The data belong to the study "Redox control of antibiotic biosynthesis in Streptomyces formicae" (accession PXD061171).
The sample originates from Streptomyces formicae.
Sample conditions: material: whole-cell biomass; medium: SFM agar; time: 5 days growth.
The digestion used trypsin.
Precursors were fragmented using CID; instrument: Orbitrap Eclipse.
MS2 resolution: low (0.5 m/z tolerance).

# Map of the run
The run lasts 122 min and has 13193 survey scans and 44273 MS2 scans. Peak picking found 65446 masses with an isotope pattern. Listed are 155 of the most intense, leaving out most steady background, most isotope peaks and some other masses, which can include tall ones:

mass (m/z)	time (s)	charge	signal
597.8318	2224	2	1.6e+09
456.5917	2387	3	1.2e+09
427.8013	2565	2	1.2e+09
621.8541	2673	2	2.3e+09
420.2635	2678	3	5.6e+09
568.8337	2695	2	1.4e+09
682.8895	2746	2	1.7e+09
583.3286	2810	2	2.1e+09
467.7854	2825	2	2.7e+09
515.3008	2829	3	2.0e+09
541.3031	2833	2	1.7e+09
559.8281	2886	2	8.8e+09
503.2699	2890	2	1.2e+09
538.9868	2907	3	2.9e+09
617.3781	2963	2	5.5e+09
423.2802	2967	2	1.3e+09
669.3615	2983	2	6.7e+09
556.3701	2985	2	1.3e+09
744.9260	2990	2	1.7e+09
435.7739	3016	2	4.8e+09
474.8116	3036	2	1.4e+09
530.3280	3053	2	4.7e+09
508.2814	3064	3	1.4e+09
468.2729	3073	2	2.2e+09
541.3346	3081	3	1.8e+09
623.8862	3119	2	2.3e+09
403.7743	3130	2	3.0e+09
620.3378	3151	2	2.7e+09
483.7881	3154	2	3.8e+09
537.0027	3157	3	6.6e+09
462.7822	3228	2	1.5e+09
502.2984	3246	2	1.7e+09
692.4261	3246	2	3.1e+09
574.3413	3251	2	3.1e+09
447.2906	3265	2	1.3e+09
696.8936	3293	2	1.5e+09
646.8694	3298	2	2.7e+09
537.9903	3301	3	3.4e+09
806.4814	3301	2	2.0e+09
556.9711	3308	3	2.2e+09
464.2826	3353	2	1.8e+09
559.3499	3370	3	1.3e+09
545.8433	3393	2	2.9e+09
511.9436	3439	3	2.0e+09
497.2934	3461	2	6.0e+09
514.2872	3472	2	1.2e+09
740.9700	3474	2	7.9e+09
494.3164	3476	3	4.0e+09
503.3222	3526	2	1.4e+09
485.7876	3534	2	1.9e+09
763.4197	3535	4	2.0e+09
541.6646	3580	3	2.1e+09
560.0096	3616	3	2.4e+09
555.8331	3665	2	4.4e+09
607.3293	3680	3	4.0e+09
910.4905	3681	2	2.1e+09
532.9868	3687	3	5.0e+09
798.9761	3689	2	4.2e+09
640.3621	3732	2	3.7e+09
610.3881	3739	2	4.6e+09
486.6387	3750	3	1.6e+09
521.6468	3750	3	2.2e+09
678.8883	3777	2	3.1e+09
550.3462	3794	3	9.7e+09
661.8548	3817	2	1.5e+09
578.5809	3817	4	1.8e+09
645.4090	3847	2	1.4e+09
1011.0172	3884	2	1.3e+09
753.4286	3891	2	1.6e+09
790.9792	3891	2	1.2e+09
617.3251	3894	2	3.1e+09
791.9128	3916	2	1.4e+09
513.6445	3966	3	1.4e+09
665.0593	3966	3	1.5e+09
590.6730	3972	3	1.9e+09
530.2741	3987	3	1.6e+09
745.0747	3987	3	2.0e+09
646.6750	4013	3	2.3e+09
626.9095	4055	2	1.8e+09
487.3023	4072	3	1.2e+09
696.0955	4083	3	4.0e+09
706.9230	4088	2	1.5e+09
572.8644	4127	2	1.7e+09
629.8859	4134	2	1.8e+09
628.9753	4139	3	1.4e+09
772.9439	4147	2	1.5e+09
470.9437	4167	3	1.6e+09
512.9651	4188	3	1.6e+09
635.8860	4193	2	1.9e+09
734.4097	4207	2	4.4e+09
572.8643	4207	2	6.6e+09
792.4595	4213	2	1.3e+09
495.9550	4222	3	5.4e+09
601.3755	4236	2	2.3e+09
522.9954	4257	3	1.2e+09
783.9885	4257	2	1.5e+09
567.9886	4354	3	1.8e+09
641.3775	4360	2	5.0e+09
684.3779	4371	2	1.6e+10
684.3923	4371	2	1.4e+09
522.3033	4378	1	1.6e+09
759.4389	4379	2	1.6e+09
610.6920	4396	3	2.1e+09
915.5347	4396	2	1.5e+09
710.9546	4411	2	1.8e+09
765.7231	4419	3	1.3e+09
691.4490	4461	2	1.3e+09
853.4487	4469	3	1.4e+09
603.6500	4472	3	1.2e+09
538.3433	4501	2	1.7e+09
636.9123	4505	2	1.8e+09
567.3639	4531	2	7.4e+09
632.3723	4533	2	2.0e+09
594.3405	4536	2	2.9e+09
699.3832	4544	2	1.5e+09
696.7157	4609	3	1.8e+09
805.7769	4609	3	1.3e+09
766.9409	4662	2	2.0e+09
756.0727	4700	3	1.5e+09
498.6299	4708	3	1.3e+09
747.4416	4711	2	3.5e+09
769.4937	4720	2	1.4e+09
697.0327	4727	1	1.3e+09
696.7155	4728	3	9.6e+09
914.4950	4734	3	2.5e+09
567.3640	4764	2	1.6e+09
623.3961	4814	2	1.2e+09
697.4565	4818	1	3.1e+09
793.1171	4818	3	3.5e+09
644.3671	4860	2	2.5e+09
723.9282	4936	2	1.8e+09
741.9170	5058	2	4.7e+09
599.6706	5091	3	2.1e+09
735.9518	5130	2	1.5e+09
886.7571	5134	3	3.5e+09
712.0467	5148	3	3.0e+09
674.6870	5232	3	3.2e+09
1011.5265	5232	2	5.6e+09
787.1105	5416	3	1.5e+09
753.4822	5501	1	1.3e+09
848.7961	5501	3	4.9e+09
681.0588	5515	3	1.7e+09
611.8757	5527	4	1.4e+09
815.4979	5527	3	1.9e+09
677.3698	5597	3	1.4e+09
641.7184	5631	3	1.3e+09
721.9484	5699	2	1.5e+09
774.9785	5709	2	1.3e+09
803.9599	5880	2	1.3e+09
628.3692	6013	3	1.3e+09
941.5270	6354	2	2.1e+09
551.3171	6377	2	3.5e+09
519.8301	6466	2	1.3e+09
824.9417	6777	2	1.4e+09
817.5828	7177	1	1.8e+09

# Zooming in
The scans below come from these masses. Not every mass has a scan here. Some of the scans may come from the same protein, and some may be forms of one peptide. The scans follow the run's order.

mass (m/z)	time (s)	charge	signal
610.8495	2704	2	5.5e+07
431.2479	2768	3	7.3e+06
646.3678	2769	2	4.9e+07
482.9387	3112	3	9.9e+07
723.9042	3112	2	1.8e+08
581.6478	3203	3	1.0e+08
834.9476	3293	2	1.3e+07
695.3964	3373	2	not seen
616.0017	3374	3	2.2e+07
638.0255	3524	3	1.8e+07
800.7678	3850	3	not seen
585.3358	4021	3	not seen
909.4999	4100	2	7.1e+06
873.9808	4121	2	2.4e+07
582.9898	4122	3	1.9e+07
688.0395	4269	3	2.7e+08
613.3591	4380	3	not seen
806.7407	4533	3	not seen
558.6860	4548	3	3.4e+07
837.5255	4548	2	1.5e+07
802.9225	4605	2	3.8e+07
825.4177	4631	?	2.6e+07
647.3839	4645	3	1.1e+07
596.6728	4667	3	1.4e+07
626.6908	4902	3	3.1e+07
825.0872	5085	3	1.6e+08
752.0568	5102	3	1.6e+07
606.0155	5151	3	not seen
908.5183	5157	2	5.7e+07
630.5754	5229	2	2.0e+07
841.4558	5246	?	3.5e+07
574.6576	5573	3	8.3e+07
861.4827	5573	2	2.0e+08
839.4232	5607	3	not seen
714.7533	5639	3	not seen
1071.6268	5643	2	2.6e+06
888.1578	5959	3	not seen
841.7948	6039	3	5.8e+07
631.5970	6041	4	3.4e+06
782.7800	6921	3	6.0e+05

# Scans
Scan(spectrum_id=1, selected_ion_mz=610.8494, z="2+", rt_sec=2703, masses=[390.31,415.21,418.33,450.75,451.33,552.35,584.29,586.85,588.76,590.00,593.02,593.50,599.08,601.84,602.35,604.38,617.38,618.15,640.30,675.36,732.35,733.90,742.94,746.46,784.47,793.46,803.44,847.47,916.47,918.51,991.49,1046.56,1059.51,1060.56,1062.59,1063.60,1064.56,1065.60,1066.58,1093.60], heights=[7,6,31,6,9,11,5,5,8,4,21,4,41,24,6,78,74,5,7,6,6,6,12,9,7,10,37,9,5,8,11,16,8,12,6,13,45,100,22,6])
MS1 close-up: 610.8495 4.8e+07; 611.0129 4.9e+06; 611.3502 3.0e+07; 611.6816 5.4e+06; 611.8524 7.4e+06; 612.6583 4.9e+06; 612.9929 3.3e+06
Peak identities:
617.38	y6
732.35	y7
803.44	y8
418.33	b1
604.38	b3
675.36	b4
746.46	b5
847.47	b6
918.51	b7
1046.56	b8
390.31	a1
601.84	p-H2O^2+
Leading candidate: [TMTpro]-IADAATAQR [99%]

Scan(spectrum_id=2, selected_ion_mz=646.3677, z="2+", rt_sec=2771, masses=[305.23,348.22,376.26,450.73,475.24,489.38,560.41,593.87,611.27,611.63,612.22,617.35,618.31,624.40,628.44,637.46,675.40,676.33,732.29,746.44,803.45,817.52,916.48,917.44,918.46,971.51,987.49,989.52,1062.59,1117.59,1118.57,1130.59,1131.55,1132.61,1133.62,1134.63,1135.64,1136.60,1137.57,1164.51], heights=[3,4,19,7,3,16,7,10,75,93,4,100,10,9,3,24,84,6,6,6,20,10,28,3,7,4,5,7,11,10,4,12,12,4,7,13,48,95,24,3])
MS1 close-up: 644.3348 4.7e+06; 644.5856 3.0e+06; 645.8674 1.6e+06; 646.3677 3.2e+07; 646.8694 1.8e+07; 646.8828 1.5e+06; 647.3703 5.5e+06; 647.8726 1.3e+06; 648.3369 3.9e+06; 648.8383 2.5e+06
Compared with scan 1, the neutral mass is about 71.04 Da heavier. Shared peaks include that scan's y6, y7 and y8. Moved by the same mass: that scan's b1 to 489.38 (b2 here), b3 to 675.40 (b4 here), b4 to 746.44 (b5 here), b5 to 817.52 (b6 here), b6 to 918.46 (b7 here).
Peak identities:
475.24	y4
617.35	y6
732.29	y7
803.45	y8
916.48	y9
376.26	b1
489.38	b2
560.41	b3
675.40	b4
746.44	b5
817.52	b6
918.46	b7
989.52	b8
1117.59	b9
971.51	b8-H2O
348.22	a1
637.46	p-H2O^2+
618.31	y6 iso1
676.33	b4 iso1
917.44	y9 iso1
1118.57	b9 iso1
Leading candidate: [TMTpro]-AIADAATAQR [99%]

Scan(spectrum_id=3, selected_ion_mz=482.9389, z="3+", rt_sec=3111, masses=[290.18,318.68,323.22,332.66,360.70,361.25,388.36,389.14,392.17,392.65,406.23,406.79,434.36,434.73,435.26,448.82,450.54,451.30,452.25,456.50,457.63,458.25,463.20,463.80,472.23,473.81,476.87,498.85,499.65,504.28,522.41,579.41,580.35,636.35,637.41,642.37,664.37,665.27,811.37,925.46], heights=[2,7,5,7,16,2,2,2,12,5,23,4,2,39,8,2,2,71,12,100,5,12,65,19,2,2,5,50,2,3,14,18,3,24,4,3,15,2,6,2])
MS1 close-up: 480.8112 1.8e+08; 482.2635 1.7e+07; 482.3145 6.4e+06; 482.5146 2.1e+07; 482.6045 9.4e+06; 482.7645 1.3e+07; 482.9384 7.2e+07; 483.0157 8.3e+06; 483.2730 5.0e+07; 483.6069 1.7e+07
Peak identities:
451.30	y1
522.41	y2
579.41	y3
290.18	y3^2+
318.68	y4^2+
392.17	y5^2+
472.23	y6^2+
504.28	b2
664.37	b3
811.37	b4
406.23	b4^2+
434.73	b5^2+
925.46	b6
463.20	b6^2+
498.85	b7^2+
636.35	a3 or y4
452.25	y1 iso1
580.35	y3 iso1
665.27	b3 iso1
Leading candidate: [TMTpro]-AQC[Carbamidomethyl]FGGAK[TMTpro] [99%]

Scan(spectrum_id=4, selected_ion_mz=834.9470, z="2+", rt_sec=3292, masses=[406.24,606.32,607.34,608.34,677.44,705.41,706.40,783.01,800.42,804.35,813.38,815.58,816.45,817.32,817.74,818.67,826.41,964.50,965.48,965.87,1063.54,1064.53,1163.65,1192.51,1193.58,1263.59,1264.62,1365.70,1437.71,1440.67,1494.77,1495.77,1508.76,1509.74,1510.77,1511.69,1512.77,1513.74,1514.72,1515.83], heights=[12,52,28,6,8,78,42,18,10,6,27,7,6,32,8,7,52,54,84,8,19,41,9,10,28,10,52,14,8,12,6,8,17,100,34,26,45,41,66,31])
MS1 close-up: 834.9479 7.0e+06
Peak identities:
608.34	y5
964.50	y9
1063.54	y10
1192.51	y11
1263.59	y12
406.24	b1
606.32	b3
705.41	b4
1494.77	b12
677.44	a4
826.41	p-H2O^2+
706.40	b4 iso1
Leading candidate: [TMTpro]-TAEVPTSATGQFR [99%]

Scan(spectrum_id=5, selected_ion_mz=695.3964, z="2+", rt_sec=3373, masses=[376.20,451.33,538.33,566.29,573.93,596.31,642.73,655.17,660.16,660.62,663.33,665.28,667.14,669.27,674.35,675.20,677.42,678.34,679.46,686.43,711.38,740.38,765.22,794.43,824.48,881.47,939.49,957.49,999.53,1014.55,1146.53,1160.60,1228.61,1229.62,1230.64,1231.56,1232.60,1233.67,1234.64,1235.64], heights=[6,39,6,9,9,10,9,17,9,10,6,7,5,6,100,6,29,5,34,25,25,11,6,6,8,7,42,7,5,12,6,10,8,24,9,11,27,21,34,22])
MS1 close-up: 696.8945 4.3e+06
Peak identities:
451.33	y1
566.29	y2
679.46	y3
794.43	y4
957.49	y5
1014.55	y6
376.20	b1
596.31	b3
711.38	b4
824.48	b5
939.49	b6
686.43	p-H2O^2+
Leading candidate: [TMTpro]-AGYDIDK[TMTpro] [99%]

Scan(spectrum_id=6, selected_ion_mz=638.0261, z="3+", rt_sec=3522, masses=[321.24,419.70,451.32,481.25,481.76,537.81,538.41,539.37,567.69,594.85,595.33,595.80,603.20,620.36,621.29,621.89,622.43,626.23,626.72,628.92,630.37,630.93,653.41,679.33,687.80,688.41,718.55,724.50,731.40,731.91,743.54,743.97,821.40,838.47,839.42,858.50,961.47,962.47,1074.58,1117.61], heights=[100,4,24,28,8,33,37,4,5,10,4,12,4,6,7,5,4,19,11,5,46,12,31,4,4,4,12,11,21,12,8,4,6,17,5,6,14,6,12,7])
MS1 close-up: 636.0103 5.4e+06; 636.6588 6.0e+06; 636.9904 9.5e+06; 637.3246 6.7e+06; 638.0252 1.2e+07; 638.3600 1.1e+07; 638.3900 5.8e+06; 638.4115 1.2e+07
Peak identities:
451.32	y1
538.41	y2
653.41	y3
724.50	y4
838.47	y5
419.70	y5^2+
718.55	b4
961.47	b6
481.25	b6^2+
1074.58	b7
537.81	b7^2+
594.85	b8^2+
630.37	b9^2+
687.80	b10^2+
821.40	y5-NH3
621.29	b9-H2O^2+
731.40	b11^2+ or y11-H2O^2+
539.37	y2 iso1
839.42	y5 iso1
962.47	b6 iso1
Leading candidate: [TMTpro]-QATINEINADSK[TMTpro] [99%]

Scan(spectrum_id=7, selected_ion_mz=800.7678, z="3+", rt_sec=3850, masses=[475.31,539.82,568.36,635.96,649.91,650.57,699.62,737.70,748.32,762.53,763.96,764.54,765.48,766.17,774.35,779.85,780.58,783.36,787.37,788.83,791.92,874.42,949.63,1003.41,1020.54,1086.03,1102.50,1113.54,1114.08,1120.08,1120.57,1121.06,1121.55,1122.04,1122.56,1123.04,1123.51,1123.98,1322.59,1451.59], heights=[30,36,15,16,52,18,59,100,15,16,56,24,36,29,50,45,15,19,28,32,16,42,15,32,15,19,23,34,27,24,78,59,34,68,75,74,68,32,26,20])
Peak identities:
787.37	y7
874.42	y8
1003.41	y9
1102.50	y10
1322.59	y12
1451.59	y13
949.63	b3
475.31	b3^2+
539.82	b4^2+
568.36	b5^2+
649.91	b6^2+
699.62	b7^2+
763.96	b8^2+
1020.54	b13^2+
1113.54	b15^2+
Leading candidate: [TMTpro]-K[TMTpro]LVEGYVESPEAEADR [99%]

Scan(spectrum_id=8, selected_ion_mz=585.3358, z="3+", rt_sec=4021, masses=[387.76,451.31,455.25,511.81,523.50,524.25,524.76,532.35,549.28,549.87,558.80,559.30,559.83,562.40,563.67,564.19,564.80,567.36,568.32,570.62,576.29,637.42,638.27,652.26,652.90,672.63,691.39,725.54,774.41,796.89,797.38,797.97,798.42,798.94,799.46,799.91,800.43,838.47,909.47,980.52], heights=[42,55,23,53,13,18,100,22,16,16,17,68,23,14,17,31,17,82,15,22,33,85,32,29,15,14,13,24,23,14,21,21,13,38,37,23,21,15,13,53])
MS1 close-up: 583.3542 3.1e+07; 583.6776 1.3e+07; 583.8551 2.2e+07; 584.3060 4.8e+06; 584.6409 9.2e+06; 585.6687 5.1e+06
Peak identities:
451.31	y1
637.42	y2
774.41	y3
387.76	y3^2+
838.47	b5
909.47	b6
455.25	b6^2+
980.52	b7
559.30	b8^2+
652.26	b9^2+
638.27	y2 iso1
Leading candidate: [TMTpro]-AEYGIAAHWK[TMTpro] [99%]

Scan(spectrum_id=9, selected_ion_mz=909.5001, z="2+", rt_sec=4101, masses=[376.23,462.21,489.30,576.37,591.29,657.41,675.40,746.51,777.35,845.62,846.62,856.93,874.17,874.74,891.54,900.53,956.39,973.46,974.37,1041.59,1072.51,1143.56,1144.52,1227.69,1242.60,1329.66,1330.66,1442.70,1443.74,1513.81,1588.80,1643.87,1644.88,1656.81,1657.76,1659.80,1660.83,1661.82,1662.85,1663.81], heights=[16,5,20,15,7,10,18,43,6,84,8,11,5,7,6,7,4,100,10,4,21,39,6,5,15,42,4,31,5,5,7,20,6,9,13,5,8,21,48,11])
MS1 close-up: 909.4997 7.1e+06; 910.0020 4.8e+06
Peak identities:
462.21	y4
591.29	y5
777.35	y7
973.46	y9
1072.51	y10
1143.56	y11
1242.60	y12
1329.66	y13
1442.70	y14
376.23	b1
489.30	b2
576.37	b3
675.40	b4
746.51	b5
845.62	b6
1041.59	b8
1227.69	b10
1643.87	b14
956.39	y9-NH3
657.41	b4-H2O
900.53	p-H2O^2+
846.62	b6 iso1
974.37	y9 iso1
1144.52	y11 iso1
1330.66	y13 iso1
1443.74	y14 iso1
1644.88	b14 iso1
Leading candidate: [TMTpro]-AISVAVPVGEETADR [99%]

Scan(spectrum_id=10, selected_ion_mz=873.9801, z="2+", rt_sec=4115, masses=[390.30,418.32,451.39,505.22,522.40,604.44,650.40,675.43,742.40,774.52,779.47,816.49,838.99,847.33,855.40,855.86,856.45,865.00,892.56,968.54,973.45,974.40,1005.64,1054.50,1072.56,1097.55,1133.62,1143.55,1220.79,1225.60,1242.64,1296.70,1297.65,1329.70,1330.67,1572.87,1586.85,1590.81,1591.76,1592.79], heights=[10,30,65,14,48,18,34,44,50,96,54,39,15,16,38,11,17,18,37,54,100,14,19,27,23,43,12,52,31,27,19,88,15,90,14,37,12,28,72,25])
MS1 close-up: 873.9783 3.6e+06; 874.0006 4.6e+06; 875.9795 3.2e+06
Against scan 9, the neutral mass is about 71.04 Da lighter. The peaks in common include scan 9's y9, y10, y11, y12 and y13. Shifted by that mass: that scan's b2 to 418.32 (b1 here), b3 to 505.22 (b2 here), b4 to 604.44 (b3 here), b5 to 675.43 (b4 here), b6 to 774.52 (b5 here).
Peak identities:
973.45	y9
1072.56	y10
1143.55	y11
1242.64	y12
1329.70	y13
418.32	b1
505.22	b2
604.44	b3
675.43	b4
774.52	b5
1572.87	b13
1054.50	y10-H2O
1225.60	y12-NH3
390.30	a1
865.00	p-H2O^2+
974.40	y9 iso1
1330.67	y13 iso1
Leading candidate: [TMTpro]-ISVAVPVGEETADR [90%]

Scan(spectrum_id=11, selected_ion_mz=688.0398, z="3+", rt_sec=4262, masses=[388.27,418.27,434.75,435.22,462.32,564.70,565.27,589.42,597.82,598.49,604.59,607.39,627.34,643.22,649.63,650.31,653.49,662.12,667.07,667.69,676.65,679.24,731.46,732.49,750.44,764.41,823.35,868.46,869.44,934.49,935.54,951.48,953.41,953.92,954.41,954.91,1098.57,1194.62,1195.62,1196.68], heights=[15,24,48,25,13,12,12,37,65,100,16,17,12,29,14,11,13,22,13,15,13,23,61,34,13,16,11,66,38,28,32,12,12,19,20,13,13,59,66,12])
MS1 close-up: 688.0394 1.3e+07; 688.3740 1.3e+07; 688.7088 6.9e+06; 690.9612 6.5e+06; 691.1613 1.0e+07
Peak identities:
607.39	y5
934.49	y9
1194.62	y11
597.82	y11^2+
823.35	y15^2+
418.27	b1
868.46	b5
434.75	b5^2+
564.70	b7^2+
650.31	b9^2+
679.24	b10^2+
935.54	b15-H2O^2+
869.44	b5 iso1
Leading candidate: [TMTpro]-LPSEHPYGNGVAIFTR [90%]

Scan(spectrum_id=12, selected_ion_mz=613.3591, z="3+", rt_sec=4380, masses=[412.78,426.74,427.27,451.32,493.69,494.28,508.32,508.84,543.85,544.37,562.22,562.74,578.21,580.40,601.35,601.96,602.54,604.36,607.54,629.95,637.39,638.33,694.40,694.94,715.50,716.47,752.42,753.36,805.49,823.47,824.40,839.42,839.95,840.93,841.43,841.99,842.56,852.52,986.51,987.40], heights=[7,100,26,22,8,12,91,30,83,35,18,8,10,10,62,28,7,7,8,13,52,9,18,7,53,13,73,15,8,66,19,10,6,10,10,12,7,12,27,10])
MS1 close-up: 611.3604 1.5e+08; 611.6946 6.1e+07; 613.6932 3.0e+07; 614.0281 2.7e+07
Peak identities:
451.32	y1
580.40	y2
637.39	y3
752.42	y4
823.47	y5
986.51	y6
493.69	y6^2+
562.22	y7^2+
715.50	b4
852.52	b5
426.74	b5^2+
508.32	b6^2+
543.85	b7^2+
601.35	b8^2+
629.95	b9^2+
694.40	b10^2+
805.49	y5-H2O
607.54	p-H2O^3+
638.33	y3 iso1
716.47	b4 iso1
753.36	y4 iso1
824.40	y5 iso1
987.40	y6 iso1
Leading candidate: [TMTpro]-IALLHYADGEK[TMTpro] [99%]

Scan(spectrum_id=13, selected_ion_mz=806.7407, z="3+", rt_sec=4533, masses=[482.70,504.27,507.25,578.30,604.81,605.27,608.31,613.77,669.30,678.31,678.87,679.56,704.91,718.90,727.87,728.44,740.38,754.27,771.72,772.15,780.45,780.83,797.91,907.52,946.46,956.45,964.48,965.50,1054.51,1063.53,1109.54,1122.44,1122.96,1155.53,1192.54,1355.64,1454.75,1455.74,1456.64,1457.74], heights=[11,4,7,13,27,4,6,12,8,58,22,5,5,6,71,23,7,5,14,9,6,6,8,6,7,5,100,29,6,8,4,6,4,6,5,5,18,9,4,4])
Relative to scan 4, the neutral mass is about 749.32 Da heavier. Recurring here: scan 4's y5, y9, y10 and y11. Shifted by that mass: scan 4's b1 to 1155.53 (b8 here), b3 to 1355.64 (b10 here), b4 to 1454.75 (b11 here).
Peak identities:
507.25	y4
608.31	y5
964.48	y9
482.70	y9^2+
1063.53	y10
1192.54	y11
907.52	b6
1054.51	b7
1155.53	b8
578.30	b8^2+
613.77	b9^2+
1355.64	b10
678.31	b10^2+
1454.75	b11
727.87	b11^2+
956.45	b16^2+
946.46	y9-H2O
669.30	b10-H2O^2+
718.90	b11-H2O^2+
965.50	y9 iso1
1455.74	b11 iso1
Leading candidate: [TMTpro]-LDSTGEFTAEVPTSATGQFR [90%]

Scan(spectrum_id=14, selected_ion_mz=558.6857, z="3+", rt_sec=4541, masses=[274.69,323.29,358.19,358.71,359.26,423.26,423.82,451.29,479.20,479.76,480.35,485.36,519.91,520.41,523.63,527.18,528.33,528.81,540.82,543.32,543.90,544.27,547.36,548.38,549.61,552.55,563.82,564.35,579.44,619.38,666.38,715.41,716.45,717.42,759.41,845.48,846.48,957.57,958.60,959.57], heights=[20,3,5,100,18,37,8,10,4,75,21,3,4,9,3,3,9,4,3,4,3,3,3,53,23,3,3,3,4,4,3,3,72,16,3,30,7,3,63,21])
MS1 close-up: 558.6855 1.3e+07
Peak identities:
451.29	y1
548.38	y2
274.69	y2^2+
619.38	y3
716.45	y4
358.71	y4^2+
957.57	y7
479.20	y7^2+
543.90	y8^2+
579.44	y9^2+
845.48	b6
423.26	b6^2+
958.60	b7
528.33	b8^2+
563.82	b9^2+
846.48	b6 iso1
959.57	b7 iso1
Leading candidate: [TMTpro]-VLAEAGLPAPK[TMTpro] [99%]

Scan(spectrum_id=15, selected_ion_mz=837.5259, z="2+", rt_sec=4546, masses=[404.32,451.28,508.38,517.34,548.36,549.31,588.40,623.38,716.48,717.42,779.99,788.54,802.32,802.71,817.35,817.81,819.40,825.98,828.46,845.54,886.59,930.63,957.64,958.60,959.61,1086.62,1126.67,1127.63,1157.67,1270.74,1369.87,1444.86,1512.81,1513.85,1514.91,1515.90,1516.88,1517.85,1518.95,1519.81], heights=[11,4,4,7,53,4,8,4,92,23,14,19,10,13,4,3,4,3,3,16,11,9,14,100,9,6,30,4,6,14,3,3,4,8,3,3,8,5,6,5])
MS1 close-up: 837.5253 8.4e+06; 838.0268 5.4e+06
Same neutral mass as scan 14, at another charge and at about the same time. Shared peaks include that scan's b6, b7, y1, y2, y4 and y7.
Peak identities:
451.28	y1
548.36	y2
716.48	y4
886.59	y6
957.64	y7
1086.62	y8
1157.67	y9
1270.74	y10
404.32	b1
517.34	b2
588.40	b3
717.42	b4
788.54	b5
845.54	b6
958.60	b7
1126.67	b9
930.63	a7
549.31	y2 iso1
959.61	b7 iso1
1127.63	b9 iso1
Leading candidate: [TMTpro]-VLAEAGLPAPK[TMTpro] [99%]

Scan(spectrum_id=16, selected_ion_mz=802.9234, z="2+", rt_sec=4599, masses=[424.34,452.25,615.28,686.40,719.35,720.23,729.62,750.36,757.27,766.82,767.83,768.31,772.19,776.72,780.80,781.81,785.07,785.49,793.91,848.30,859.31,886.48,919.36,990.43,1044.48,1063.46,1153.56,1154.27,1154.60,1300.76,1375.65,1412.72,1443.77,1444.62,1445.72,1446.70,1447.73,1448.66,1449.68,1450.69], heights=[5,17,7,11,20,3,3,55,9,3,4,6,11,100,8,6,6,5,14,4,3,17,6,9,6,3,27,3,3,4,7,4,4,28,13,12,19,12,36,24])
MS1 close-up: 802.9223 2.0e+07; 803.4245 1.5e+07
Peak identities:
719.35	y6
848.30	y7
919.36	y8
990.43	y9
1153.56	y10
452.25	b1
615.28	b2
686.40	b3
757.27	b4
886.48	b5
1044.48	b7
1412.72	b10-H2O
424.34	a1
793.91	p-H2O^2+
720.23	y6 iso1
Leading candidate: [TMTpro]-FYAAEGTWTVR [99%]

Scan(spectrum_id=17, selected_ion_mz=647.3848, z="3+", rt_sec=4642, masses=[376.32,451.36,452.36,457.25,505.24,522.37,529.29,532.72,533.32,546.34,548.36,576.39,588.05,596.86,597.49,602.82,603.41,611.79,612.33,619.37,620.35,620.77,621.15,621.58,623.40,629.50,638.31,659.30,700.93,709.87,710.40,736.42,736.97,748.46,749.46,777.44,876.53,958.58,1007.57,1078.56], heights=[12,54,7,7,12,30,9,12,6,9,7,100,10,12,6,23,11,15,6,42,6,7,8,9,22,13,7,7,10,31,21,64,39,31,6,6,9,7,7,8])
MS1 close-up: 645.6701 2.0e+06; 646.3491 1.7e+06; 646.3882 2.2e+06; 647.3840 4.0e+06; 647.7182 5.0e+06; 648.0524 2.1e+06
Peak identities:
451.36	y1
522.37	y2
623.40	y3
736.42	y4
548.36	y7^2+
596.86	y8^2+
376.32	b1
505.24	b2
748.46	b5
958.58	b7
529.29	b8^2+
602.82	b9^2+
659.30	b10^2+
709.87	b11^2+
588.05	y8-H2O^2+
700.93	b11-H2O^2+
452.36	y1 iso1
749.46	b5 iso1
Leading candidate: [TMTpro]-AESGVPIVM[Oxidation]LTAK[TMTpro] [99%]

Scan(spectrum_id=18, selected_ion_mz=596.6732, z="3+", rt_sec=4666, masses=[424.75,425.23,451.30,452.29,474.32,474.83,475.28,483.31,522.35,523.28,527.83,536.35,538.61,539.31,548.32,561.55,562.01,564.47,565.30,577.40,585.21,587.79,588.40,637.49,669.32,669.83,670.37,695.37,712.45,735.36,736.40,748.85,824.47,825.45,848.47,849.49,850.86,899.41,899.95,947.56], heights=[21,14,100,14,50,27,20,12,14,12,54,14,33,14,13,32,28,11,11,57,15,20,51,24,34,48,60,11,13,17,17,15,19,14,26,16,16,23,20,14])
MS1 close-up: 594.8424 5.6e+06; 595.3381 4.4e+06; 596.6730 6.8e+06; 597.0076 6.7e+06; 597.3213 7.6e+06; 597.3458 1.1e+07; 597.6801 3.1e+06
Peak identities:
451.30	y1
712.45	y3
735.36	b4
848.47	b5
424.75	b5^2+
947.56	b6
474.32	b6^2+
538.61	b7^2+
669.83	b9^2+
695.37	y3-NH3
824.47	y4-NH3
452.29	y1 iso1
849.49	b5 iso1
Leading candidate: [TMTpro]-DTDVLVENFK[TMTpro] [90%]

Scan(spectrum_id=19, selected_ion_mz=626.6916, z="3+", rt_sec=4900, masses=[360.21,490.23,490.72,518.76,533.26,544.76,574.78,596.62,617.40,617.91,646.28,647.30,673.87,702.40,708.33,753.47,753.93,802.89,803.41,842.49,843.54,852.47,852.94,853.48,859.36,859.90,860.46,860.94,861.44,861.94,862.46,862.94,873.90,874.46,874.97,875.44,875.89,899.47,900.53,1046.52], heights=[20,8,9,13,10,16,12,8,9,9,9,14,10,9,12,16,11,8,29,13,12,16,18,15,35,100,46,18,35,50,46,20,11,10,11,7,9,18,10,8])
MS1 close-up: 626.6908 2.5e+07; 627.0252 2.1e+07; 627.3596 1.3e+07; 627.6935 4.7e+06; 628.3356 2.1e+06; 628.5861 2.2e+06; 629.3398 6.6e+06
Peak identities:
533.26	y4
646.28	y5
842.49	y7
899.47	y8
1046.52	y9
360.21	b3^2+
490.23	b5^2+
518.76	b6^2+
673.87	b9^2+
753.47	b10^2+
803.41	b11^2+
852.94	b12^2+
702.40	b3-NH3
900.53	y8 iso1
Leading candidate: [TMTpro]-REEIFGPVLC[Carbamidomethyl]VVR [99%]

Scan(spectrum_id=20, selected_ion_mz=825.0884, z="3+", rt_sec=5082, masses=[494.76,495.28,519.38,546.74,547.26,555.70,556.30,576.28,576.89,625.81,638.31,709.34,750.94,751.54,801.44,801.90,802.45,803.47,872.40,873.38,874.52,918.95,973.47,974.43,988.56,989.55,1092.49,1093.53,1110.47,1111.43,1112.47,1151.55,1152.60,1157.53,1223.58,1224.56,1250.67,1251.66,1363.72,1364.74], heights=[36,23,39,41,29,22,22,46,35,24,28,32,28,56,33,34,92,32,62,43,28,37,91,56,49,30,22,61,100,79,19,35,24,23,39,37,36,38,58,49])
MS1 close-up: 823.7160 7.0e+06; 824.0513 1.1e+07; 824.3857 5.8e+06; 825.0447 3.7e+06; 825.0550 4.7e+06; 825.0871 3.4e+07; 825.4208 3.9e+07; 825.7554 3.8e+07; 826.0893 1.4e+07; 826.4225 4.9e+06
Peak identities:
638.31	y5
709.34	y6
872.40	y7
973.47	y8
1110.47	y9
555.70	y9^2+
1223.58	y10
519.38	b2
802.45	b5
988.56	b6
1151.55	b7
1250.67	b8
625.81	b8^2+
1363.72	b9
750.94	b10^2+
801.90	b11^2+
918.95	b13^2+
1093.53	b16^2+
1092.49	y9-H2O
803.47	b5 iso1
873.38	y7 iso1
974.43	y8 iso1
989.55	b6 iso1
1111.43	y9 iso1
1152.60	b7 iso1
1224.56	y10 iso1
1364.74	b9 iso1
Leading candidate: [TMTpro]-TLPGEWYVIHTYAGYENR [99%]

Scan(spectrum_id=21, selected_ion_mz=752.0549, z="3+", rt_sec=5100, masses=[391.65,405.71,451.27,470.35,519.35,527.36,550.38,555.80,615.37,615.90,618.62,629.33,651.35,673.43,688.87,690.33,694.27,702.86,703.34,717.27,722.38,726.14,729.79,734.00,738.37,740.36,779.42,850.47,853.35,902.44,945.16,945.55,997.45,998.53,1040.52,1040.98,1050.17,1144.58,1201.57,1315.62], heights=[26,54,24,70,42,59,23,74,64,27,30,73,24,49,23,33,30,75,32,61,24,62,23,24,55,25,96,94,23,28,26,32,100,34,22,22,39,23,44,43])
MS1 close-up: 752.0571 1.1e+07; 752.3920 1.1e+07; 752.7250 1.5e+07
Peak identities:
550.38	y4
651.35	y5
722.38	y6
779.42	y7
850.47	y8
997.45	y9
1144.58	y10
1201.57	y11
1315.62	y12
519.35	b2
673.43	b4
405.71	b5^2+
470.35	b6^2+
527.36	b7^2+
555.80	b8^2+
629.33	b9^2+
702.86	b10^2+
738.37	b11^2+
853.35	b14^2+
1040.52	b17^2+
729.79	b11-H2O^2+ or b11-NH3^2+
998.53	y9 iso1
Leading candidate: [TMTpro]-TLPGHENGFFAGATLFDR [99%]

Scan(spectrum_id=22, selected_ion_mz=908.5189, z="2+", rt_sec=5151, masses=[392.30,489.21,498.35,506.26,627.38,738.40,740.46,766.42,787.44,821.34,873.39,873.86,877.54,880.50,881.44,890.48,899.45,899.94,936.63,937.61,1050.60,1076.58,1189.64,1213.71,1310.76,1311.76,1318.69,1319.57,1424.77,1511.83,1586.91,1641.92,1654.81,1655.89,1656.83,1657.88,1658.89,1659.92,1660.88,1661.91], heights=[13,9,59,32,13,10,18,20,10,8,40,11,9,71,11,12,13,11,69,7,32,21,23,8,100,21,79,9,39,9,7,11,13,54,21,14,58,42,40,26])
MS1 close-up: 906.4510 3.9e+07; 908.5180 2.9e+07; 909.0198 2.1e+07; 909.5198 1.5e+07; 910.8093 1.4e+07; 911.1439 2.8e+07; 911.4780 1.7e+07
Peak identities:
498.35	y4
627.38	y5
740.46	y6
936.63	y8
1050.60	y9
1213.71	y10
1310.76	y11
1424.77	y12
392.30	b1
506.26	b2
766.42	b4
880.50	b5
1076.58	b7
1189.64	b8
1318.69	b9
1641.92	b12
489.21	b2-NH3
1511.83	b11-NH3
738.40	a4
899.45	p-H2O^2+
881.44	b5 iso1
937.61	y8 iso1
1311.76	y11 iso1
1319.57	b9 iso1
Leading candidate: [TMTpro]-SNPYNPVLEPLLR [99%]

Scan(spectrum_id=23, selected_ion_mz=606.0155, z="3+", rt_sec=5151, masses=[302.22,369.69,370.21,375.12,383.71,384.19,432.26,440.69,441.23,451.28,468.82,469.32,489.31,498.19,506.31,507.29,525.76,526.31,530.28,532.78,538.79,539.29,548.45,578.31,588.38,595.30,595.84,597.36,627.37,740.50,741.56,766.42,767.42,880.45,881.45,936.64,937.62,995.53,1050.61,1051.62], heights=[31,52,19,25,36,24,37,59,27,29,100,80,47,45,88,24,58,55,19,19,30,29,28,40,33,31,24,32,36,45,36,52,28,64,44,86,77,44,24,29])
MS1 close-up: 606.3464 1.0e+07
Same neutral mass as scan 22, at another charge and at about the same time. Shared peaks include that scan's b2, b4, b5, y5, y6, y8 and y9.
Peak identities:
627.37	y5
740.50	y6
936.64	y8
468.82	y8^2+
1050.61	y9
525.76	y9^2+
506.31	b2
766.42	b4
880.45	b5
489.31	b6^2+
538.79	b7^2+
595.30	b8^2+
384.19	y3-NH3 or b4^2+
530.28	b7-H2O^2+ or b7-NH3^2+
507.29	b2 iso1
767.42	b4 iso1
881.45	b5 iso1
Leading candidate: [TMTpro]-SNPYNPVLEPLLR [99%]

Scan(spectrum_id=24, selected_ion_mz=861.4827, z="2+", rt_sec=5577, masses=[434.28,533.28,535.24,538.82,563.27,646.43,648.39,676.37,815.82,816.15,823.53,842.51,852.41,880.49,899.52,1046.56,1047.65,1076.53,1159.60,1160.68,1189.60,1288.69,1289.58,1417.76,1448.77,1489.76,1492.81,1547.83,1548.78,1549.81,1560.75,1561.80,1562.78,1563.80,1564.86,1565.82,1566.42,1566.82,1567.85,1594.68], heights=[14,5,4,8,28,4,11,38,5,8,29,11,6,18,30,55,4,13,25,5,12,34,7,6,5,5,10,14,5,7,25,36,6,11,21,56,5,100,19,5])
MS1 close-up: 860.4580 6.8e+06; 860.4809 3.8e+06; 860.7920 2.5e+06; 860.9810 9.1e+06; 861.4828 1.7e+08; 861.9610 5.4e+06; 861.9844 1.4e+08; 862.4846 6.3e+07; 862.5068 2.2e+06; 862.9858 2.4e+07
Relative to scan 19, the neutral mass is about 156.10 Da lighter. Shared peaks include that scan's y4, y5, y7, y8 and y9.
Peak identities:
533.28	y4
646.43	y5
842.51	y7
899.52	y8
1046.56	y9
1159.60	y10
1288.69	y11
434.28	b1
563.27	b2
676.37	b3
823.53	b4
880.49	b5
1076.53	b7
1189.60	b8
1448.77	b10
1547.83	b11
535.24	a2
648.39	a3
1047.65	y9 iso1
1160.68	y10 iso1
1289.58	y11 iso1
1548.78	b11 iso1
Leading candidate: [TMTpro]-EEIFGPVLC[Carbamidomethyl]VVR [99%]

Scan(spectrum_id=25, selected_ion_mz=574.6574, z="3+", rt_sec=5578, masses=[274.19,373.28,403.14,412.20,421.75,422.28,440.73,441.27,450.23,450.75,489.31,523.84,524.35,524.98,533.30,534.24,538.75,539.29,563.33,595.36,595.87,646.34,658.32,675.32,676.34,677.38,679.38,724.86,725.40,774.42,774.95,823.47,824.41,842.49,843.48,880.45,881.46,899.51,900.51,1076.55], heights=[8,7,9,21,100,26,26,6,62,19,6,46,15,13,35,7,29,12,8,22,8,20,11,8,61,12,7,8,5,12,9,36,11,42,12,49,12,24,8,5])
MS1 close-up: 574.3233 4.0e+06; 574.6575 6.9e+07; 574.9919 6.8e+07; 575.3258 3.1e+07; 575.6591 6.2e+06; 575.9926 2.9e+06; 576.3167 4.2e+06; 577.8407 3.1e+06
Same neutral mass as scan 24, at another charge and at about the same time. The peaks in common include scan 24's b3, b4, b5, b7, y4, y5, y7 and y8.
Peak identities:
274.19	y2
533.30	y4
646.34	y5
842.49	y7
421.75	y7^2+
899.51	y8
450.23	y8^2+
523.84	y9^2+
563.33	b2
676.34	b3
823.47	b4
412.20	b4^2+
880.45	b5
440.73	b5^2+
489.31	b6^2+
1076.55	b7
538.75	b7^2+
595.36	b8^2+
675.32	b9^2+
724.86	b10^2+
774.42	b11^2+
658.32	b3-H2O
534.24	y4 iso1
677.38	b3 iso1
824.41	b4 iso1
843.48	y7 iso1
881.46	b5 iso1
900.51	y8 iso1
Leading candidate: [TMTpro]-EEIFGPVLC[Carbamidomethyl]VVR [99%]

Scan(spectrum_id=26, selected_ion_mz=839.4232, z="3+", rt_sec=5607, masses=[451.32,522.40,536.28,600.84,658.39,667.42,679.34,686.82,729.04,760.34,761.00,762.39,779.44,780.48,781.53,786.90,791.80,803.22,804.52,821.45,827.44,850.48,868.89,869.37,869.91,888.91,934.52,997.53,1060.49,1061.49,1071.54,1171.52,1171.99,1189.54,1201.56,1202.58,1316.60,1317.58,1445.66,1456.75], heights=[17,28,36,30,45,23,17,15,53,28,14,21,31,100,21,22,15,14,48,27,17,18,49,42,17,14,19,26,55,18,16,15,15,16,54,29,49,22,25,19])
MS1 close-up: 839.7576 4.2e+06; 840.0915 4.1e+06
Against scan 21, this peptide measures about 262.10 Da heavier. Recurring here: that scan's y7, y8, y9 and y11. Shifted by that mass, divided by the ion's charge: scan 21's b5^2+ to 536.28 (b7^2+ here), b7^2+ to 658.39 (b9^2+ here), b8^2+ to 686.82 (b10^2+ here), b9^2+ to 760.34 (b11^2+ here), b17^2+ to 1171.99 (b19^2+ here).
Peak identities:
779.44	y7
850.48	y8
997.53	y9
1201.56	y11
1316.60	y12
1445.66	y13
791.80	y14^2+
868.89	y16^2+
667.42	b3
780.48	b4
934.52	b6
1071.54	b7
536.28	b7^2+
600.84	b8^2+
658.39	b9^2+
686.82	b10^2+
760.34	b11^2+
1171.99	b19^2+
888.91	b14-H2O^2+
762.39	y7-NH3 or b4-H2O
781.53	b4 iso1
1202.58	y11 iso1
1317.58	y12 iso1
Leading candidate: [TMTpro]-NFTLPGHEN[Deamidated]GFFAGATLFDR [90%]

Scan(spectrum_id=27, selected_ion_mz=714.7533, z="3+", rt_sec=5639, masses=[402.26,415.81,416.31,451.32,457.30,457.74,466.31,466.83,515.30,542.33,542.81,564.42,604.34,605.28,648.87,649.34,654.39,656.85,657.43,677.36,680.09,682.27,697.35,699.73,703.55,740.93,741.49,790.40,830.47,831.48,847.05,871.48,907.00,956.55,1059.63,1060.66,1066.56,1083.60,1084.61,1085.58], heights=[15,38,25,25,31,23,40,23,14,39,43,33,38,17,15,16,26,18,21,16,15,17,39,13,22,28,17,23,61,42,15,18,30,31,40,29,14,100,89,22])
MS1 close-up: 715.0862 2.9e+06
Peak identities:
402.26	y4
515.30	y5
1083.60	y11
542.81	y11^2+
656.85	y13^2+
604.34	b3
830.47	b5
1059.63	b7
871.48	b14^2+
907.00	b15^2+
956.55	b16^2+
1066.56	y11-NH3
740.93	b12-H2O^2+
605.28	b3 iso1
831.48	b5 iso1
1060.66	b7 iso1
Leading candidate: [TMTpro]-VEALITQPTGIAEIAVGR [90%]

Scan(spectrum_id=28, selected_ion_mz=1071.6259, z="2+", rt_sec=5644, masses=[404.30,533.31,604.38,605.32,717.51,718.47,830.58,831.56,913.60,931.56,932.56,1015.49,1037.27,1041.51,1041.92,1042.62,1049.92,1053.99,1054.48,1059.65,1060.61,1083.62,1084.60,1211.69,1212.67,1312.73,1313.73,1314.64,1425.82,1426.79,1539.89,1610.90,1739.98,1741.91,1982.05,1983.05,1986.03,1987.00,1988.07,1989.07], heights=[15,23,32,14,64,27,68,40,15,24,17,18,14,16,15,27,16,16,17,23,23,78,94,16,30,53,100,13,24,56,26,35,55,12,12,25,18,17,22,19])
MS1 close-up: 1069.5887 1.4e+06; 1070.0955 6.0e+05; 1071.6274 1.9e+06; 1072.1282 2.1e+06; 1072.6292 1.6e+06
The same neutral mass as scan 27, at another charge and at about the same time. Shared peaks include scan 27's b3, b5, b7 and y11.
Peak identities:
1083.62	y11
1211.69	y12
1312.73	y13
1425.82	y14
404.30	b1
533.31	b2
604.38	b3
717.51	b4
830.58	b5
931.56	b6
1059.65	b7
913.60	b6-H2O
1041.51	b7-H2O
1042.62	b7-NH3
1610.90	b13-NH3
605.32	b3 iso1
718.47	b4 iso1
831.56	b5 iso1
932.56	b6 iso1
Leading candidate: [TMTpro]-VEALITQPTGIAEIAVGR [90%]

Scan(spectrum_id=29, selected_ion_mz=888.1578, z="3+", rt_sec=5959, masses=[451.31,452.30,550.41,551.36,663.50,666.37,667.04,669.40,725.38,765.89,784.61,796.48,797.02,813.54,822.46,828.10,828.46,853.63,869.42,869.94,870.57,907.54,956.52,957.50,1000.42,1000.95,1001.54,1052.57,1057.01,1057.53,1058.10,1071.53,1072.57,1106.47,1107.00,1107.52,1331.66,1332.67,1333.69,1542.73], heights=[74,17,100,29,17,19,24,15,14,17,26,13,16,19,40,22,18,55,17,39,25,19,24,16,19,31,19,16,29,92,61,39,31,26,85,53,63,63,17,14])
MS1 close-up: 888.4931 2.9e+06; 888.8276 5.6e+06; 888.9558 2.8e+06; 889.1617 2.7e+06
Peak identities:
451.31	y1
550.41	y2
663.50	y3
907.54	y5
796.48	y11^2+
956.52	b6
1071.53	b7
1331.66	b9
1000.95	b15^2+
1057.53	b16^2+
1107.00	b17^2+
869.42	b13-H2O^2+
666.37	y9^2+ or b9^2+
957.50	b6 iso1
1072.57	b7 iso1
1332.67	b9 iso1
Leading candidate: [TMTpro]-FVGNAYDPYPLTLDEIVK[TMTpro] [99%]

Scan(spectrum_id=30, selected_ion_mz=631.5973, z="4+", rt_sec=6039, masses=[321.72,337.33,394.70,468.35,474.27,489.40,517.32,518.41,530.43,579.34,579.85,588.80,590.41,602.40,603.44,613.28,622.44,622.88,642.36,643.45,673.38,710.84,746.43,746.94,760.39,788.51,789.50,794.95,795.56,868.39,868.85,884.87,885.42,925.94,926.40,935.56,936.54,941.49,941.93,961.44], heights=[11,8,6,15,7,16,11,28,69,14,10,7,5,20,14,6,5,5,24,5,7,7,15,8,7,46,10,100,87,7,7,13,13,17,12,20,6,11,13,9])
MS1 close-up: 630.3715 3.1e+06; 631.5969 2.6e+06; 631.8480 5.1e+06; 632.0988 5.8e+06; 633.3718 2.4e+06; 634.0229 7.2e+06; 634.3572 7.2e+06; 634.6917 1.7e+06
Peak identities:
642.36	y5
321.72	y5^2+
746.43	y13^2+
794.95	y14^2+
530.43	y14^3+
868.39	y15^2+
579.34	y15^3+
925.94	y16^2+
961.44	y17^2+
489.40	b2
602.40	b3
337.33	b4^2+
788.51	b5
935.56	b6
884.87	b14^2+
941.93	b15^2+
643.45	y5 iso1
789.50	b5 iso1
936.54	b6 iso1
Leading candidate: [TMTpro]-AILADFPVVDGHNDLPWALR [90%]

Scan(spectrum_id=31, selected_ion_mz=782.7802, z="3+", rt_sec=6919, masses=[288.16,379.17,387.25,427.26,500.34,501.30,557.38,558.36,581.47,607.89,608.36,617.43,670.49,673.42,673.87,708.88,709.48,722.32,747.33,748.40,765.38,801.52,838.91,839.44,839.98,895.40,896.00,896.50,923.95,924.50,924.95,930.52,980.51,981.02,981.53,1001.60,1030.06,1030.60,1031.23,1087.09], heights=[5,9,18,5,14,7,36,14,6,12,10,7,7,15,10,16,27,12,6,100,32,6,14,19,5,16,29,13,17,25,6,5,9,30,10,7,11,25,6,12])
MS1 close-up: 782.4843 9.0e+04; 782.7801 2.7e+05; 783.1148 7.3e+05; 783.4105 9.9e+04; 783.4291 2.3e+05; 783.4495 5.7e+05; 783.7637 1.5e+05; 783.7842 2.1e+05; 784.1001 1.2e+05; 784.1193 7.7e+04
Peak identities:
288.16	y2
387.25	y3
500.34	y4
557.38	y5
670.49	y6
801.52	y7
930.52	y8
1001.60	y9
581.47	b8^2+
673.42	b10^2+
708.88	b11^2+
839.44	b13^2+
895.40	b14^2+
923.95	b15^2+
981.02	b16^2+
1030.06	b17^2+
1087.09	b18^2+
607.89	b9-H2O^2+
558.36	y5 iso1
Leading candidate: [TMTpro]-VLVVDDDTALAEMLGIVLR [90%]

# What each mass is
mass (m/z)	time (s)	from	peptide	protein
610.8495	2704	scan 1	[TMTpro]-IADAATAQR	methylmalonate-semialdehyde dehydrogenase (CoA acylating) (A0A291QM61)
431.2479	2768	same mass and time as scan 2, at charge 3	[TMTpro]-AIADAATAQR	methylmalonate-semialdehyde dehydrogenase (CoA acylating) (A0A291QM61)
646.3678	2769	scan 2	[TMTpro]-AIADAATAQR	methylmalonate-semialdehyde dehydrogenase (CoA acylating) (A0A291QM61)
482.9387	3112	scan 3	[TMTpro]-AQC[Carbamidomethyl]FGGAK[TMTpro]	methylmalonate-semialdehyde dehydrogenase (CoA acylating) (A0A291QM61)
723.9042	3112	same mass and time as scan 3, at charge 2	[TMTpro]-AQC[Carbamidomethyl]FGGAK[TMTpro]	methylmalonate-semialdehyde dehydrogenase (CoA acylating) (A0A291QM61)
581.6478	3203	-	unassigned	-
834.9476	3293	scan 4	[TMTpro]-TAEVPTSATGQFR	DUF1416 domain-containing protein (A0ABY3WTP0)
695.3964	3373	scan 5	[TMTpro]-AGYDIDK[TMTpro]	Putative dipeptidase (A0A291Q9J8)
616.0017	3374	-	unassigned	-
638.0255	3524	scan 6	[TMTpro]-QATINEINADSK[TMTpro]	nusG
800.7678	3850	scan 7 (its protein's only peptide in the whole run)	[TMTpro]-K[TMTpro]LVEGYVESPEAEADR	HTH cro/C1-type domain-containing protein (A0A291QAF9) (rests on one peptide)
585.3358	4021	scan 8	[TMTpro]-AEYGIAAHWK[TMTpro]	GTP pyrophosphokinase (A0A291Q486)
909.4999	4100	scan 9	[TMTpro]-AISVAVPVGEETADR	methylmalonate-semialdehyde dehydrogenase (CoA acylating) (A0A291QM61)
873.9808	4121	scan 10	[TMTpro]-ISVAVPVGEETADR	methylmalonate-semialdehyde dehydrogenase (CoA acylating) (A0A291QM61)
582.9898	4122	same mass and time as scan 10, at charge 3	[TMTpro]-ISVAVPVGEETADR	methylmalonate-semialdehyde dehydrogenase (CoA acylating) (A0A291QM61)
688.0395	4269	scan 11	[TMTpro]-LPSEHPYGNGVAIFTR	methylmalonate-semialdehyde dehydrogenase (CoA acylating) (A0A291QM61)
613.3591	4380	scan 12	[TMTpro]-IALLHYADGEK[TMTpro]	rplB
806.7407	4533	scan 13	[TMTpro]-LDSTGEFTAEVPTSATGQFR	DUF1416 domain-containing protein (A0ABY3WTP0)
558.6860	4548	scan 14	[TMTpro]-VLAEAGLPAPK[TMTpro]	carB
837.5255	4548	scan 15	[TMTpro]-VLAEAGLPAPK[TMTpro]	carB
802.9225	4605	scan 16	[TMTpro]-FYAAEGTWTVR	DUF1416 domain-containing protein (A0ABY3WTP0)
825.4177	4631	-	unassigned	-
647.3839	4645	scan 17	[TMTpro]-AESGVPIVM[Oxidation]LTAK[TMTpro]	mtrA
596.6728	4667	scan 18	[TMTpro]-DTDVLVENFK[TMTpro]	CAIB/BAIF family protein (A0A291Q1H5)
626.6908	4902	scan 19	[TMTpro]-REEIFGPVLC[Carbamidomethyl]VVR	methylmalonate-semialdehyde dehydrogenase (CoA acylating) (A0A291QM61)
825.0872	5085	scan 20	[TMTpro]-TLPGEWYVIHTYAGYENR	nusG
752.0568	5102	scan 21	[TMTpro]-TLPGHENGFFAGATLFDR	methylmalonate-semialdehyde dehydrogenase (CoA acylating) (A0A291QM61)
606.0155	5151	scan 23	[TMTpro]-SNPYNPVLEPLLR	GTP pyrophosphokinase (A0A291Q486)
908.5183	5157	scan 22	[TMTpro]-SNPYNPVLEPLLR	GTP pyrophosphokinase (A0A291Q486)
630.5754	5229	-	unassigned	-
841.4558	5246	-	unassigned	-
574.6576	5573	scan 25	[TMTpro]-EEIFGPVLC[Carbamidomethyl]VVR	methylmalonate-semialdehyde dehydrogenase (CoA acylating) (A0A291QM61)
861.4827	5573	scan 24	[TMTpro]-EEIFGPVLC[Carbamidomethyl]VVR	methylmalonate-semialdehyde dehydrogenase (CoA acylating) (A0A291QM61)
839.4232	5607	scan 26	[TMTpro]-NFTLPGHEN[Deamidated]GFFAGATLFDR	methylmalonate-semialdehyde dehydrogenase (CoA acylating) (A0A291QM61)
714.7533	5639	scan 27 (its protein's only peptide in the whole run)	[TMTpro]-VEALITQPTGIAEIAVGR	Peroxynitrite isomerase (A0A291Q4F7) (rests on one peptide)
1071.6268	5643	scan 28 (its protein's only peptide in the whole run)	[TMTpro]-VEALITQPTGIAEIAVGR	Peroxynitrite isomerase (A0A291Q4F7) (rests on one peptide)
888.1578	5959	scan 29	[TMTpro]-FVGNAYDPYPLTLDEIVK[TMTpro]	nusG
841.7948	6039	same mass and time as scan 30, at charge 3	[TMTpro]-AILADFPVVDGHNDLPWALR	Putative dipeptidase (A0A291Q9J8)
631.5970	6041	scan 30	[TMTpro]-AILADFPVVDGHNDLPWALR	Putative dipeptidase (A0A291Q9J8)
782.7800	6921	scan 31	[TMTpro]-VLVVDDDTALAEMLGIVLR	mtrA

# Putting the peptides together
- Scans 1, 2, 3, 9, 10, 11, 19, 21, 24, 25 and 26: 10 peptides of methylmalonate-semialdehyde dehydrogenase (CoA acylating) (KY5_7614, A0A291QM61). These scans cover residues 47-56, 245-252, 284-298, 354-373, 382-394 and 404-419 of its 499 residues.
- Scans 4, 13 and 16: 3 peptides of DUF1416 domain-containing protein (J4032_34905, A0ABY3WTP0). These scans cover residues 39-69 of its 95 residues.
- Scans 5 and 30: 2 peptides of Putative dipeptidase (KY5_3220c, A0A291Q9J8). These scans cover residues 9-28 and 31-37 of its 394 residues.
- Scans 6, 20 and 29: 3 peptides of Transcription termination/antitermination protein NusG (nusG, A0A291QE65). These scans cover residues 101-118, 189-206 and 257-268 of its 293 residues.
- Scans 8, 22 and 23: 2 peptides of GTP pyrophosphokinase (KY5_1297c, A0A291Q486). These scans cover residues 100-112 and 435-444 of its 846 residues.
- Scans 17 and 31: 2 peptides of DNA-binding response regulator MtrA (mtrA, A0ABY3WS46). These scans cover residues 9-27 and 74-86 of its 229 residues.